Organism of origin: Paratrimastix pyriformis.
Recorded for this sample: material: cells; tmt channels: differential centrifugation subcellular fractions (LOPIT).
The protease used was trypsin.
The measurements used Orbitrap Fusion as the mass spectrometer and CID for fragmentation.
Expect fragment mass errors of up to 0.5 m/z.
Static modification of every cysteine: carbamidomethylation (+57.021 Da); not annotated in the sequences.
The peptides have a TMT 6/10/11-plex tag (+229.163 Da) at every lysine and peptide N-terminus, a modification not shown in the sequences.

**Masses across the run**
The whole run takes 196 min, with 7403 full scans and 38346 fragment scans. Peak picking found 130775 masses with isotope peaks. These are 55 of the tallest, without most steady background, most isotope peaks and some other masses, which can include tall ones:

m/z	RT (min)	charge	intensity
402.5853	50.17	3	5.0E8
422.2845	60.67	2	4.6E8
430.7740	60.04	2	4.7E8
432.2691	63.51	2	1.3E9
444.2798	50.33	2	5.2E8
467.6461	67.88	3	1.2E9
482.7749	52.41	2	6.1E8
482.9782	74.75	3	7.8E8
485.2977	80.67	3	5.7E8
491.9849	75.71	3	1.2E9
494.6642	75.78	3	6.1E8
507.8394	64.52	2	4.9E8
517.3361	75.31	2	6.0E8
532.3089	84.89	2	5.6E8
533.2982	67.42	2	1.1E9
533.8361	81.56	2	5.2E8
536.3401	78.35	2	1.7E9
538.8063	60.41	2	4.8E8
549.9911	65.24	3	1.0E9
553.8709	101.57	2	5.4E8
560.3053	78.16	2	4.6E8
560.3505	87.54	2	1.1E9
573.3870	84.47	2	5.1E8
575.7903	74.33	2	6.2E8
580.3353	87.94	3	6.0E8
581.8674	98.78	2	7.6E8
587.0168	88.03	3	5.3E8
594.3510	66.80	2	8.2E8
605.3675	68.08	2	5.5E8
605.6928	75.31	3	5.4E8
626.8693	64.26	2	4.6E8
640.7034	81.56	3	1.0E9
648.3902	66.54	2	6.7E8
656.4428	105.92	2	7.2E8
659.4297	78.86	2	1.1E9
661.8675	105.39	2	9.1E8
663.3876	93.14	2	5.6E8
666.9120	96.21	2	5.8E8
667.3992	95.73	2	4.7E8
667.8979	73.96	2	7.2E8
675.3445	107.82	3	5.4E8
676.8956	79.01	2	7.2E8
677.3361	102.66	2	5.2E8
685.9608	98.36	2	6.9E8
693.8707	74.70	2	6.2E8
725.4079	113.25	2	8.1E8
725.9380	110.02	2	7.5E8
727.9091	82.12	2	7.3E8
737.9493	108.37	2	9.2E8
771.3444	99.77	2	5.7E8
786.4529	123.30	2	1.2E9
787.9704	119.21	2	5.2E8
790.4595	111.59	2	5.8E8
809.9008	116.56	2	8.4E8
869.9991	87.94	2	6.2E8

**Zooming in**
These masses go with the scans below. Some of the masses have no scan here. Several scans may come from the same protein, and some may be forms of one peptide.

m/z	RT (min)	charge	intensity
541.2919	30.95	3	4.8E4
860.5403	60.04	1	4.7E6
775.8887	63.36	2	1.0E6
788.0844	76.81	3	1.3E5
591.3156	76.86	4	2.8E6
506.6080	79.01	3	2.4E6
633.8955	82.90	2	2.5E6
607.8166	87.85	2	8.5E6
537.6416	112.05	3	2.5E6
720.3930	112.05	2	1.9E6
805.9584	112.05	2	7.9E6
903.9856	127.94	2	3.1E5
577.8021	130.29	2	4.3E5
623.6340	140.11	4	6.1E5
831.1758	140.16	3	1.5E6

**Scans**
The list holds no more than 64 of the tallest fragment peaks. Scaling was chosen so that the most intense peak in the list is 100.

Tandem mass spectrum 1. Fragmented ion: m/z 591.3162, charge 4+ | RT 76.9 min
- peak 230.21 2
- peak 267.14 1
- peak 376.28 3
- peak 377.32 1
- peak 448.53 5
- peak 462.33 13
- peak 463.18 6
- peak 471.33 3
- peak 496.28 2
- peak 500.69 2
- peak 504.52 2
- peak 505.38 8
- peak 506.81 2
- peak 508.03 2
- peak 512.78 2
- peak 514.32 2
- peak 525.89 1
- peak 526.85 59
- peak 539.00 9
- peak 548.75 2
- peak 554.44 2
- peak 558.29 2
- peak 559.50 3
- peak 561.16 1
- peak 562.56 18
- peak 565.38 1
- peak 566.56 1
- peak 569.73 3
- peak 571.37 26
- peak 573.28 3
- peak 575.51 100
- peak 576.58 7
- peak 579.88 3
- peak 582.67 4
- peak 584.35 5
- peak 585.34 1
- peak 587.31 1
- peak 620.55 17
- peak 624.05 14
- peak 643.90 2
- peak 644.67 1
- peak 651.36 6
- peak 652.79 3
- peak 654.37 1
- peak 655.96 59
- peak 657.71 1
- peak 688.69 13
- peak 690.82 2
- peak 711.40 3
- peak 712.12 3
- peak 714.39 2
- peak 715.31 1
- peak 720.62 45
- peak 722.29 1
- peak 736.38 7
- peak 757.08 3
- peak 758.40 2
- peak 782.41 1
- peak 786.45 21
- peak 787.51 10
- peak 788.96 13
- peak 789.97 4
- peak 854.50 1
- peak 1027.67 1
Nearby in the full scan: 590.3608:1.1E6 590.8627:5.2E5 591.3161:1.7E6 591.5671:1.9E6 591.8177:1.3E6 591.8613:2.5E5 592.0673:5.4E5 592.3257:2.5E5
Fragment matches:
y1 +K: 376.28
y2 +Q: 504.52
y3 +M(ox): 651.36
y7++: 539.00
y9++ +AY: 655.96
y10++ +E: 720.62
y11++ +H: 788.96
b3 +LGA: 471.33
b4 +I: 584.35
b6 +AM: 786.45
b7++ +H: 462.33
b8++ +E: 526.85
b9++ +A: 562.56
b14+++: 571.37
y10-H2O++: 711.40
y8++ or b15+++: 620.55
b4 13C: 585.34
b6 13C: 787.51
Best hit: LGAIAMHEAYGRPDM(ox)QK
Confidence: almost certain
From: FERM domain-containing protein (PAPYR_3103, A0ABQ8UT07)

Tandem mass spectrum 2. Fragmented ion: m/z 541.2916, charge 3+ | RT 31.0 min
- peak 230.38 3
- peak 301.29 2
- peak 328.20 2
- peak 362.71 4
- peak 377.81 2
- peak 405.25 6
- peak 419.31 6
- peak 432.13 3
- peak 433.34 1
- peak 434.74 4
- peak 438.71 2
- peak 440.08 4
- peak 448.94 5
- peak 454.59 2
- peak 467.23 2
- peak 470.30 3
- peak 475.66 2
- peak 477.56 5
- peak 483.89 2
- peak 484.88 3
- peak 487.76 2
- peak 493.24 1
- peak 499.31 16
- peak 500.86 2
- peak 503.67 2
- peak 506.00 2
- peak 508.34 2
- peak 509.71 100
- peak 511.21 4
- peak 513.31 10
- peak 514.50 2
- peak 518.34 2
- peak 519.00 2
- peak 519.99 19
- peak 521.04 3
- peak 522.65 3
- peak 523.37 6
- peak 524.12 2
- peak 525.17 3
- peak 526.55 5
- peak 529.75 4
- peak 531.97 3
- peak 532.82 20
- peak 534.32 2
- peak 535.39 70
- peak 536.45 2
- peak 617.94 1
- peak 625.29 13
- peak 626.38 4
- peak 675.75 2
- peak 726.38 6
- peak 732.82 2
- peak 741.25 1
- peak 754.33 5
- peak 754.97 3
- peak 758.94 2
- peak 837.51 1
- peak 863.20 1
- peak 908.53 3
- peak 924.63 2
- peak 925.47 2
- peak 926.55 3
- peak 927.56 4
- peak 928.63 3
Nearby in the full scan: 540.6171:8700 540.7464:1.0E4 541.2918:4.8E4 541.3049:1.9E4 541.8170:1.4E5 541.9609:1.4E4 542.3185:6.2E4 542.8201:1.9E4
Fragment matches:
y5: 625.29
y6 +T: 726.38
b1 +A: 301.29
b7++: 448.94
b8++ +T: 499.31
p-H2O+++: 535.39
y5 13C: 626.38
Best hit: AATAQSHTPQQPR
Confidence: about even
From: 4Fe-4S ferredoxin-type domain-containing protein (PAPYR_7260, A0ABQ8UKP0), if the peptide is right

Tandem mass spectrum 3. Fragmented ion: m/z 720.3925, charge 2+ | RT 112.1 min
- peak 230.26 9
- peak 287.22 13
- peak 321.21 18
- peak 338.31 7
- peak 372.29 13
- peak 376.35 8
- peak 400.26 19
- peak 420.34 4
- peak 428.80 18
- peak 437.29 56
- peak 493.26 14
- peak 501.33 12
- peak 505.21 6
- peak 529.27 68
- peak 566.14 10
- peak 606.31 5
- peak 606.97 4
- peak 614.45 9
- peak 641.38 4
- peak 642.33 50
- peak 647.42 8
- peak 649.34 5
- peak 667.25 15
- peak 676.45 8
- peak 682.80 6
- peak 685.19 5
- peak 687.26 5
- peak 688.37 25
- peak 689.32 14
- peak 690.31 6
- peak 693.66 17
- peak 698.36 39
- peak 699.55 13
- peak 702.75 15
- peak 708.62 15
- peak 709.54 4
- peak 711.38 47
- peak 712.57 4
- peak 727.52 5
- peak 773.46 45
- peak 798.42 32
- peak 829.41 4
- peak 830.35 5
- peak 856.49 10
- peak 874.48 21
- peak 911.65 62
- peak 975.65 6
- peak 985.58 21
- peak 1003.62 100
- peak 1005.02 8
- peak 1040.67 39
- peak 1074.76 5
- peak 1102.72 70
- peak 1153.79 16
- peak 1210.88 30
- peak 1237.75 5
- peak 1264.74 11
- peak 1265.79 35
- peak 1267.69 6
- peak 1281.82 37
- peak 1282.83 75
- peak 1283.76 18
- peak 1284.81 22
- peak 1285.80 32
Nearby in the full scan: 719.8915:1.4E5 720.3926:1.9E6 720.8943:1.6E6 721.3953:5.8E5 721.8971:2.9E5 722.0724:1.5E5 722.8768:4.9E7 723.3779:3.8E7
Fragment matches:
y2 +YR: 338.31
y3 +V: 437.29
y4 +E: 566.14
y5 +T: 667.25
y6 +M: 798.42
y7 +I: 911.65
y8 +E: 1040.67
y9 +L: 1153.79
b1 +G: 287.22
b2 +L: 400.26
b3 +E: 529.27
b4 +I: 642.33
b5 +M: 773.46
b6 +T: 874.48
b7 +E: 1003.62
b8 +V: 1102.72
b9 +Y: 1265.79
y2-NH3: 321.21
y3-NH3: 420.34
y5-H2O: 649.34
b6-H2O: 856.49
b7-H2O: 985.58
a2: 372.29
a3: 501.33
a4: 614.45
a7: 975.65
a8: 1074.76
a9: 1237.75
p-H2O++: 711.38
Best hit: GLEIMTEVYR
Confidence: almost certain
From: BAR domain-containing protein (PAPYR_800, A0ABQ8UUI1)

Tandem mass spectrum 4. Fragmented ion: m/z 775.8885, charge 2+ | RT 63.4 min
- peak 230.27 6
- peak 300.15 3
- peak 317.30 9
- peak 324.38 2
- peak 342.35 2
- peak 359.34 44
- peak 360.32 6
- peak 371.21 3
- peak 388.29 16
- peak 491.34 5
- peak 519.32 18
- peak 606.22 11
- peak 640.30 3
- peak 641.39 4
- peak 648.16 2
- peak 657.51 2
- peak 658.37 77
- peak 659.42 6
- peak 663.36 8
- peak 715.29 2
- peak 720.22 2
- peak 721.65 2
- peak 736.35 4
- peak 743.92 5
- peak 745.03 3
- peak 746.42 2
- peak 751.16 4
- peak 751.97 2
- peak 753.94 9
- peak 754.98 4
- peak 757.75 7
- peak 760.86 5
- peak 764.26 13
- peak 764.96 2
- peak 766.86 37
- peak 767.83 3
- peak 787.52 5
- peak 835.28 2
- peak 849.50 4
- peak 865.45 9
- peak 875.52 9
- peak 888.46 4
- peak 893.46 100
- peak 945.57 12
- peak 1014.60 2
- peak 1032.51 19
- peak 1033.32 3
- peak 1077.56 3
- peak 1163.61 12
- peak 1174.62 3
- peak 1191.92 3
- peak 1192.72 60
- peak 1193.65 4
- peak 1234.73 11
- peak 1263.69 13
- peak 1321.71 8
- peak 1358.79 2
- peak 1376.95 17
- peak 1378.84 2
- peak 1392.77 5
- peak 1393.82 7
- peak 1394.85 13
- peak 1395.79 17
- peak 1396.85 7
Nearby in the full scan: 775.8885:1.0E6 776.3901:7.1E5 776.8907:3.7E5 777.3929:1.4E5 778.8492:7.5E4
Fragment matches:
y3 +AIR: 359.34
y6 +PSD: 658.37
y7 +E: 787.52
y8 +T: 888.46
y9 +G: 945.57
y10 +S: 1032.51
y11 +M: 1163.61
y12 +A: 1234.73
b1 +S: 317.30
b2 +A: 388.29
b3 +M: 519.32
b4 +S: 606.22
b5 +G: 663.36
b7 +TE: 893.46
b9 +PS: 1077.56
b10 +D: 1192.72
b11 +A: 1263.69
y3-NH3: 342.35
y6-H2O: 640.30
y6-NH3: 641.39
y10-H2O: 1014.60
b6-H2O: 746.42
b7-H2O: 875.52
b10-H2O: 1174.62
b12-H2O: 1358.79
a3: 491.34
a7: 865.45
p-H2O++: 766.86
y6 13C: 659.42
y10 13C: 1033.32
b10 13C: 1193.65
Best hit: SAMSGTEPSDAIR
Confidence: almost certain
From: Pachytene checkpoint protein 2 (PAPYR_6193, A0ABQ8UJG8)

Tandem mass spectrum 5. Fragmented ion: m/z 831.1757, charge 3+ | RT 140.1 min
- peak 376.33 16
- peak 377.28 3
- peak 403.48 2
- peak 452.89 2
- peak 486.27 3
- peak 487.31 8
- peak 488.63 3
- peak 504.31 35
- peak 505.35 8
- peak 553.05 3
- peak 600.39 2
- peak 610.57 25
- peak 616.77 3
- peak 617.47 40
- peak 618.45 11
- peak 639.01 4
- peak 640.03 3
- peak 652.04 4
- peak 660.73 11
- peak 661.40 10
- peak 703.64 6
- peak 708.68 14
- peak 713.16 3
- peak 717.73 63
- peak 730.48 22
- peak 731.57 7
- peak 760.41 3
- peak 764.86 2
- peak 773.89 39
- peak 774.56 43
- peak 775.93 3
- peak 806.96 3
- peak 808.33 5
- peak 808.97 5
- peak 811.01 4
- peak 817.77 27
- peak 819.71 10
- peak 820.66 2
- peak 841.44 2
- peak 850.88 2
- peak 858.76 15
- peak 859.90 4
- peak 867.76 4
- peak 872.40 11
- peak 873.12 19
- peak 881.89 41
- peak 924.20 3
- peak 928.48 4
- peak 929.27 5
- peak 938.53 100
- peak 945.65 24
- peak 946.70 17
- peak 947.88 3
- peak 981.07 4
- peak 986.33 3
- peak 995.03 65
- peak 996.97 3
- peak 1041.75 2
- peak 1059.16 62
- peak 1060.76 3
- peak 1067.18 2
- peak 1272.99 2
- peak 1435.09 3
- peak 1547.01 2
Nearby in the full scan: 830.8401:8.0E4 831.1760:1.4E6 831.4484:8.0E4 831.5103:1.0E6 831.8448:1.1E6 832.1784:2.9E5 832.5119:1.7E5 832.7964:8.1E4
Fragment matches:
y1 +K: 376.33
y2 +Q: 504.31
y3 +I: 617.47
y4 +L: 730.48
y5 +Q: 858.76
y6 +S: 945.65
y9 +TLI: 1272.99
b4++: 452.89
b6++ +AE: 553.05
b7++ +D: 610.57
b8++ +T: 660.73
b9++ +L: 717.73
b10 +I: 1547.01
b10++: 773.89
b11++ +S: 817.77
b12++ +Q: 881.89
b13++ +L: 938.53
b14++ +I: 995.03
y2-NH3: 487.31
y3-NH3: 600.39
b8-H2O++: 652.04
b9-H2O++: 708.68
b13-H2O++: 929.27
y1 13C: 377.28
y2 13C: 505.35
y3 13C: 618.45
y4 13C: 731.57
y5 13C: 859.90
y6 13C: 946.70
Best hit: KFAVAEDTLISQLIQK
Confidence: almost certain
From: FERM domain-containing protein (PAPYR_3103, A0ABQ8UT07)

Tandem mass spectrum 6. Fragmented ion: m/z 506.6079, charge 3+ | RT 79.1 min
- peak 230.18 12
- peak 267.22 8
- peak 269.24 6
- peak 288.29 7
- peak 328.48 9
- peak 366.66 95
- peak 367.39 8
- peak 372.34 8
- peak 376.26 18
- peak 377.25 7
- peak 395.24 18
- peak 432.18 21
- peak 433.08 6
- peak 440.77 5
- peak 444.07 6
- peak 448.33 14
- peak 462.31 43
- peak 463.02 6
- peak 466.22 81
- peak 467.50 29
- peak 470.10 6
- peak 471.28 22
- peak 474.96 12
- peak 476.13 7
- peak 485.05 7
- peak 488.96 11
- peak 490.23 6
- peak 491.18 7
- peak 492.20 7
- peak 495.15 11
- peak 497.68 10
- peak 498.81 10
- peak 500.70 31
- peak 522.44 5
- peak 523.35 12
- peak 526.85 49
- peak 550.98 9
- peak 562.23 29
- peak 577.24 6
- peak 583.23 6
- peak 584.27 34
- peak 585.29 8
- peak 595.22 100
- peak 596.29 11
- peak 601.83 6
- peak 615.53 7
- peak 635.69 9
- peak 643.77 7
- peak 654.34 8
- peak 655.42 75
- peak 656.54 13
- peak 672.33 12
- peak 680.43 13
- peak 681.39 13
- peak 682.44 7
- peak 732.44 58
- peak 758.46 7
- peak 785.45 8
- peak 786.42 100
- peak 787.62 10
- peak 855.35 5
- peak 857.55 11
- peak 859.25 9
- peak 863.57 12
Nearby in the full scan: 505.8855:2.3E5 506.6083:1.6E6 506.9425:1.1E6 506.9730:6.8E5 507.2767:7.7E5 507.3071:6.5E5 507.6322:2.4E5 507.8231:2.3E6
Compared with scan 1, this peptide measures about 844.43 Da lighter. Recurring here: that scan's b3, b4, b6, b7++, b8++ and b9++. Moved by the same mass, divided by the ion's charge: that scan's y11++ to 366.66 (y6++ here).
Fragment matches:
y3 +YGR: 395.24
y4 +A: 466.22
y5 +E: 595.22
y6 +H: 732.44
y6++: 366.66
y7++ +M: 432.18
b3 +LGA: 471.28
b4 +I: 584.27
b5 +A: 655.42
b6 +M: 786.42
b7++ +H: 462.31
b8++ +E: 526.85
b9++ +A: 562.23
b10++ +Y: 643.77
b11++ +G: 672.33
y5-H2O: 577.24
a2: 372.34
p-H2O+++: 500.70
b4 13C: 585.29
y5 13C: 596.29
b5 13C: 656.54
Best hit: LGAIAMHEAYGR
Confidence: almost certain
From: FERM domain-containing protein (PAPYR_3103, A0ABQ8UT07)

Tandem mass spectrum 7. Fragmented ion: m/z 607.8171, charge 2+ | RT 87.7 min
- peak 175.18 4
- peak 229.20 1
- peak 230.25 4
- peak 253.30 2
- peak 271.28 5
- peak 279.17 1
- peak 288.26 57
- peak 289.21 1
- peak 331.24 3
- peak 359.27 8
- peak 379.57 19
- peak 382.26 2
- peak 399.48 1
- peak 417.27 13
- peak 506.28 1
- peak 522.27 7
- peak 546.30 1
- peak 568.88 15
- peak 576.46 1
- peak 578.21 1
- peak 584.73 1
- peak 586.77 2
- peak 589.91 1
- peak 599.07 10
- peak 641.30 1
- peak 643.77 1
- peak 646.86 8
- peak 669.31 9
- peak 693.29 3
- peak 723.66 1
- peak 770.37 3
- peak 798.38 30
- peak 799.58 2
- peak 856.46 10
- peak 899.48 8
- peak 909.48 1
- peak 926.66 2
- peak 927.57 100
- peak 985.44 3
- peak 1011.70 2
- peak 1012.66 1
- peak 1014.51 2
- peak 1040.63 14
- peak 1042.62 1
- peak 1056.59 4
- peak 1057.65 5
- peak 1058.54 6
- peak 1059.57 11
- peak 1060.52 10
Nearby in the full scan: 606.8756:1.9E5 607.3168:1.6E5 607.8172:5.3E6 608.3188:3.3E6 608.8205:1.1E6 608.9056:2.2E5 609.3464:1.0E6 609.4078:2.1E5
Fragment matches:
y1 +R: 175.18
y2 +L: 288.26
y3 +E: 417.27
y5 +FE: 693.29
y6 +Y: 856.46
b1 +E: 359.27
b2 +Y: 522.27
b3 +F: 669.31
b4 +E: 798.38
b5 +E: 927.57
b6 +L: 1040.63
y2-NH3: 271.28
b5-H2O: 909.48
a1: 331.24
a4: 770.37
a5: 899.48
p-H2O++: 599.07
b4 13C: 799.58
Best hit: EYFEELR
Confidence: almost certain
From: Glycylpeptide N-tetradecanoyltransferase (PAPYR_2788, A0ABQ8UR11)

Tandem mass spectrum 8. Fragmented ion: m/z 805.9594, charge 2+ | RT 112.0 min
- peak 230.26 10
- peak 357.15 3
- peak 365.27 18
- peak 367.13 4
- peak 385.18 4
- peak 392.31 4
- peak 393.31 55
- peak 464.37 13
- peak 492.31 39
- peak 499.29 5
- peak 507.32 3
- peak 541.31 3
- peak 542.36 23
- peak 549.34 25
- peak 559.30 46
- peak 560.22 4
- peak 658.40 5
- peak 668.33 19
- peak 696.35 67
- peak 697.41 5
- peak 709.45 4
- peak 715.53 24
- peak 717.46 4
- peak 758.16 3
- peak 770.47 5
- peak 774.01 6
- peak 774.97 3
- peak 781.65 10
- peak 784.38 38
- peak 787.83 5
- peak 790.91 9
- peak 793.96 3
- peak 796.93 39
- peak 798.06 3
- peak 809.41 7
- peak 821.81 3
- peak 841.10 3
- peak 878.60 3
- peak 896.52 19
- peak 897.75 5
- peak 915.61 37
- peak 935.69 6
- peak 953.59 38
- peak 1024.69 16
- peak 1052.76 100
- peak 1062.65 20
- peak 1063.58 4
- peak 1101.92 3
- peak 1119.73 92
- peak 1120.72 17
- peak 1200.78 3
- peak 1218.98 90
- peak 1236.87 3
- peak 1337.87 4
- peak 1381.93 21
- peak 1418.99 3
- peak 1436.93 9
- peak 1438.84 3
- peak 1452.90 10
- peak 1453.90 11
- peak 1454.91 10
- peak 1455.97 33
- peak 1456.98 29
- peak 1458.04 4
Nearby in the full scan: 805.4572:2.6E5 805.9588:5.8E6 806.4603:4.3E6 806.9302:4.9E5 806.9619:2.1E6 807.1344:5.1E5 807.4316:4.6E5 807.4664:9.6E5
Fragment matches:
y5: 559.30
y6 +V: 658.40
y7 +G: 715.53
y9 +IS: 915.61
y10 +F: 1062.65
y11 +G: 1119.73
y12 +V: 1218.98
b1 +Y: 393.31
b2 +V: 492.31
b3 +G: 549.34
b4 +F: 696.35
b5 +I: 809.41
b6 +S: 896.52
b7 +G: 953.59
b8 +V: 1052.76
b10 +PS: 1236.87
b11 +T: 1337.87
b12 +V: 1436.93
y5-H2O: 541.31
y5-NH3: 542.36
y12-H2O: 1200.78
b6-H2O: 878.60
b7-H2O: 935.69
b12-H2O: 1418.99
a1: 365.27
a2: 464.37
a4: 668.33
a5: 781.65
a8: 1024.69
p-H2O++: 796.93
y5 13C: 560.22
y10 13C: 1063.58
y11 13C: 1120.72
Best hit: YVGFISGVPSTVR
Confidence: almost certain
From: Glycylpeptide N-tetradecanoyltransferase (PAPYR_2788, A0ABQ8UR11)

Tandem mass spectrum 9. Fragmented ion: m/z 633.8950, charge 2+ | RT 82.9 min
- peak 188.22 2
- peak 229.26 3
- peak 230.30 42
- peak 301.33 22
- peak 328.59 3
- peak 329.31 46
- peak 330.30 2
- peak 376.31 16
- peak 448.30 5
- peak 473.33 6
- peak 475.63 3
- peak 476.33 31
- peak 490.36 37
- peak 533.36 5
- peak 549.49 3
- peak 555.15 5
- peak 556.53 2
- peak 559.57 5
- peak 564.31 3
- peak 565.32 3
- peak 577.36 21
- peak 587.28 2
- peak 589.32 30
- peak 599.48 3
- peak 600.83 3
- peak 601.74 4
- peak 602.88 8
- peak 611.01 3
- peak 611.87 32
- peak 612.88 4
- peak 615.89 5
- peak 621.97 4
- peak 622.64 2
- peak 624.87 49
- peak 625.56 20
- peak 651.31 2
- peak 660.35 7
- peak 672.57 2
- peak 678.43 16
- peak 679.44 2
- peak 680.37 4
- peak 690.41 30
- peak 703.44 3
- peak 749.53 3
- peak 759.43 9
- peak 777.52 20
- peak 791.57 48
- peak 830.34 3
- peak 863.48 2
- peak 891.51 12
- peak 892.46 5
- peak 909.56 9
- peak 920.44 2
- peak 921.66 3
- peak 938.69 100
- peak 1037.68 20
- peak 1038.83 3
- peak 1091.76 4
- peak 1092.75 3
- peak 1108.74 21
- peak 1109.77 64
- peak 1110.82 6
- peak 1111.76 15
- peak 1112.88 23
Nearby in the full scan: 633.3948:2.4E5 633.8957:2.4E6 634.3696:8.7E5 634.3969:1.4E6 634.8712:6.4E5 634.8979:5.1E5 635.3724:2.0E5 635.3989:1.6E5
Fragment matches:
y1 +K: 376.31
y2 +N: 490.36
y3 +V: 589.32
y4 +T: 690.41
y5 +T: 791.57
y6 +F: 938.69
b1 +V: 329.31
b2 +F: 476.33
b3 +T: 577.36
b4 +T: 678.43
b5 +V: 777.52
b6 +N: 891.51
y2-NH3: 473.33
b4-H2O: 660.35
b5-H2O: 759.43
a1: 301.33
a2: 448.30
a3: 549.49
a5: 749.53
p-H2O++: 624.87
b4 13C: 679.44
b6 13C: 892.46
Best hit: VFTTVNK
Confidence: almost certain
From: BAR domain-containing protein (PAPYR_800, A0ABQ8UUI1)

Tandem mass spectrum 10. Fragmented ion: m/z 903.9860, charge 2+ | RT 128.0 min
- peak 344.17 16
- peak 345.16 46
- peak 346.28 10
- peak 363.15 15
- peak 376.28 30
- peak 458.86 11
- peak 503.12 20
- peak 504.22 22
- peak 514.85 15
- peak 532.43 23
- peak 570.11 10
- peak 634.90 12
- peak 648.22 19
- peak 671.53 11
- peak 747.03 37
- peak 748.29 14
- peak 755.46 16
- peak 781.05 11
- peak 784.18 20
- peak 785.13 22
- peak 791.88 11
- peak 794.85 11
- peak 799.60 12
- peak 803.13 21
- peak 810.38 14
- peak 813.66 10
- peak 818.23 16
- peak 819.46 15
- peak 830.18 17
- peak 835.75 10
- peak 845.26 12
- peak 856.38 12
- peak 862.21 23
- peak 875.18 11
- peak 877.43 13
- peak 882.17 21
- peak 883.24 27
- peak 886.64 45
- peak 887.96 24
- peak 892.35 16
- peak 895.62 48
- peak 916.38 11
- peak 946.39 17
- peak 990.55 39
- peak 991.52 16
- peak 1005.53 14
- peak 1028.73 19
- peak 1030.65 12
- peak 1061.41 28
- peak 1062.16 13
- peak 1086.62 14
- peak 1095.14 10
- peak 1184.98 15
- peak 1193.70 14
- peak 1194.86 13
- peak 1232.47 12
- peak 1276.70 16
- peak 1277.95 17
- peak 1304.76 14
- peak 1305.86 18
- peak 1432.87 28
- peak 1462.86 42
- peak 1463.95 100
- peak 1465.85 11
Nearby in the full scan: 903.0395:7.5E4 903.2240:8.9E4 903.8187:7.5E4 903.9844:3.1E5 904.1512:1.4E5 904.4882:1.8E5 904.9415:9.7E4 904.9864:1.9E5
Fragment matches:
y9: 1005.53
y11 +GM: 1193.70
y14 +PAT: 1462.86
b1 +D: 345.16
b5: 671.53
b8 +MIL: 1028.73
b10 +FE: 1304.76
b12 +GA: 1432.87
y12-H2O or a10: 1276.70
Best hit: DPATGMILFEGATVR
Confidence: more likely than not
From: Uncharacterized protein (PAPYR_6979, A0ABQ8UH52), if the peptide is right

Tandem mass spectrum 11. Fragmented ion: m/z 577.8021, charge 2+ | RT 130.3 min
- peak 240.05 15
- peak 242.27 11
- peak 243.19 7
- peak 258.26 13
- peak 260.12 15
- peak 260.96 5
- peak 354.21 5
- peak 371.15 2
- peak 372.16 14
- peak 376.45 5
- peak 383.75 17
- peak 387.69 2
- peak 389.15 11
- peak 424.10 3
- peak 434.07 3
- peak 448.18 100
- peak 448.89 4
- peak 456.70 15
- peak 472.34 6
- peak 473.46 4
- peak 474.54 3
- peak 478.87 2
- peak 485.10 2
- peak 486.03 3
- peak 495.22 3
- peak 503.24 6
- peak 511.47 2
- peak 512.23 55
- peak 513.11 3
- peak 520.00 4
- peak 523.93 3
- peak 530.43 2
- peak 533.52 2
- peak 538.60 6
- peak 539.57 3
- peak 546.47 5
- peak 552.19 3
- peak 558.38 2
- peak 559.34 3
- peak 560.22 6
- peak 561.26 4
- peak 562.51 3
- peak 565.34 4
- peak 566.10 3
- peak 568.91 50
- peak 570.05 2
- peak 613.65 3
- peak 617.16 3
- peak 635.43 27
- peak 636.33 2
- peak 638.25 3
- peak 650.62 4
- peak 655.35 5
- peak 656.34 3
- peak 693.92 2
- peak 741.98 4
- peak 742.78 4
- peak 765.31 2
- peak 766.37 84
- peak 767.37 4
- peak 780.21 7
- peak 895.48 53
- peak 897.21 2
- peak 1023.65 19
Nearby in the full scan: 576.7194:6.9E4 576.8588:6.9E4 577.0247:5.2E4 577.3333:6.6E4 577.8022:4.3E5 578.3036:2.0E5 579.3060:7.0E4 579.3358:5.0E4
Fragment matches:
y2 +QL: 260.12
y3 +E: 389.15
b2 +LE: 472.34
b3 +Y: 635.43
b4 +M: 766.37
b5 +E: 895.48
b6 +Q: 1023.65
y2-H2O: 242.27
y3-NH3: 372.16
y4-NH3: 503.24
p-H2O++: 568.91
b3 13C: 636.33
b4 13C: 767.37
Best hit: LEYMEQL
Confidence: almost certain
From: FERM domain-containing protein (PAPYR_3103, A0ABQ8UT07)

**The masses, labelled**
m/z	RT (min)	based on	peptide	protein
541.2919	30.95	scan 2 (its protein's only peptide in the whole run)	AATAQSHTPQQPR (only a guess)	4Fe-4S ferredoxin-type domain-containing protein (A0ABQ8UKP0), if the peptide is right (rests on one peptide)
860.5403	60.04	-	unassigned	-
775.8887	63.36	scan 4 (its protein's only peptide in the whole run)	SAMSGTEPSDAIR	Pachytene checkpoint protein 2 (A0ABQ8UJG8) (rests on one peptide)
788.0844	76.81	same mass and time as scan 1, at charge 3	LGAIAMHEAYGRPDM(ox)QK	FERM domain-containing protein (A0ABQ8UT07)
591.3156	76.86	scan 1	LGAIAMHEAYGRPDM(ox)QK	FERM domain-containing protein (A0ABQ8UT07)
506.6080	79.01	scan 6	LGAIAMHEAYGR	FERM domain-containing protein (A0ABQ8UT07)
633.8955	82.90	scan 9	VFTTVNK	BAR domain-containing protein (A0ABQ8UUI1)
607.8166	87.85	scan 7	EYFEELR	Glycylpeptide N-tetradecanoyltransferase (A0ABQ8UR11)
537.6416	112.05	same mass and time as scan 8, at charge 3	YVGFISGVPSTVR	Glycylpeptide N-tetradecanoyltransferase (A0ABQ8UR11)
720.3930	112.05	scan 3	GLEIMTEVYR	BAR domain-containing protein (A0ABQ8UUI1)
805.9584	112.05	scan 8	YVGFISGVPSTVR	Glycylpeptide N-tetradecanoyltransferase (A0ABQ8UR11)
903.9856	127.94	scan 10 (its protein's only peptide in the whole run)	DPATGMILFEGATVR (uncertain)	Uncharacterized protein (A0ABQ8UH52), if the peptide is right (rests on one peptide)
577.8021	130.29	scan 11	LEYMEQL	FERM domain-containing protein (A0ABQ8UT07)
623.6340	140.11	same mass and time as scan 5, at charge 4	KFAVAEDTLISQLIQK	FERM domain-containing protein (A0ABQ8UT07)
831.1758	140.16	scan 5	KFAVAEDTLISQLIQK	FERM domain-containing protein (A0ABQ8UT07)

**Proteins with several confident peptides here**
- Scans 1, 5, 6 and 11: 4 peptides of FERM domain-containing protein (PAPYR_3103, A0ABQ8UT07). These scans cover residues 15-30, 115-131 and 188-194 of its 352 residues.
- Scans 3 and 9: 2 peptides of BAR domain-containing protein (PAPYR_800, A0ABQ8UUI1). These scans cover residues 32-38 and 190-199 of its 288 residues.
- Scans 7 and 8: 2 peptides of Glycylpeptide N-tetradecanoyltransferase (PAPYR_2788, A0ABQ8UR11). These scans cover residues 144-156 and 384-390 of its 420 residues.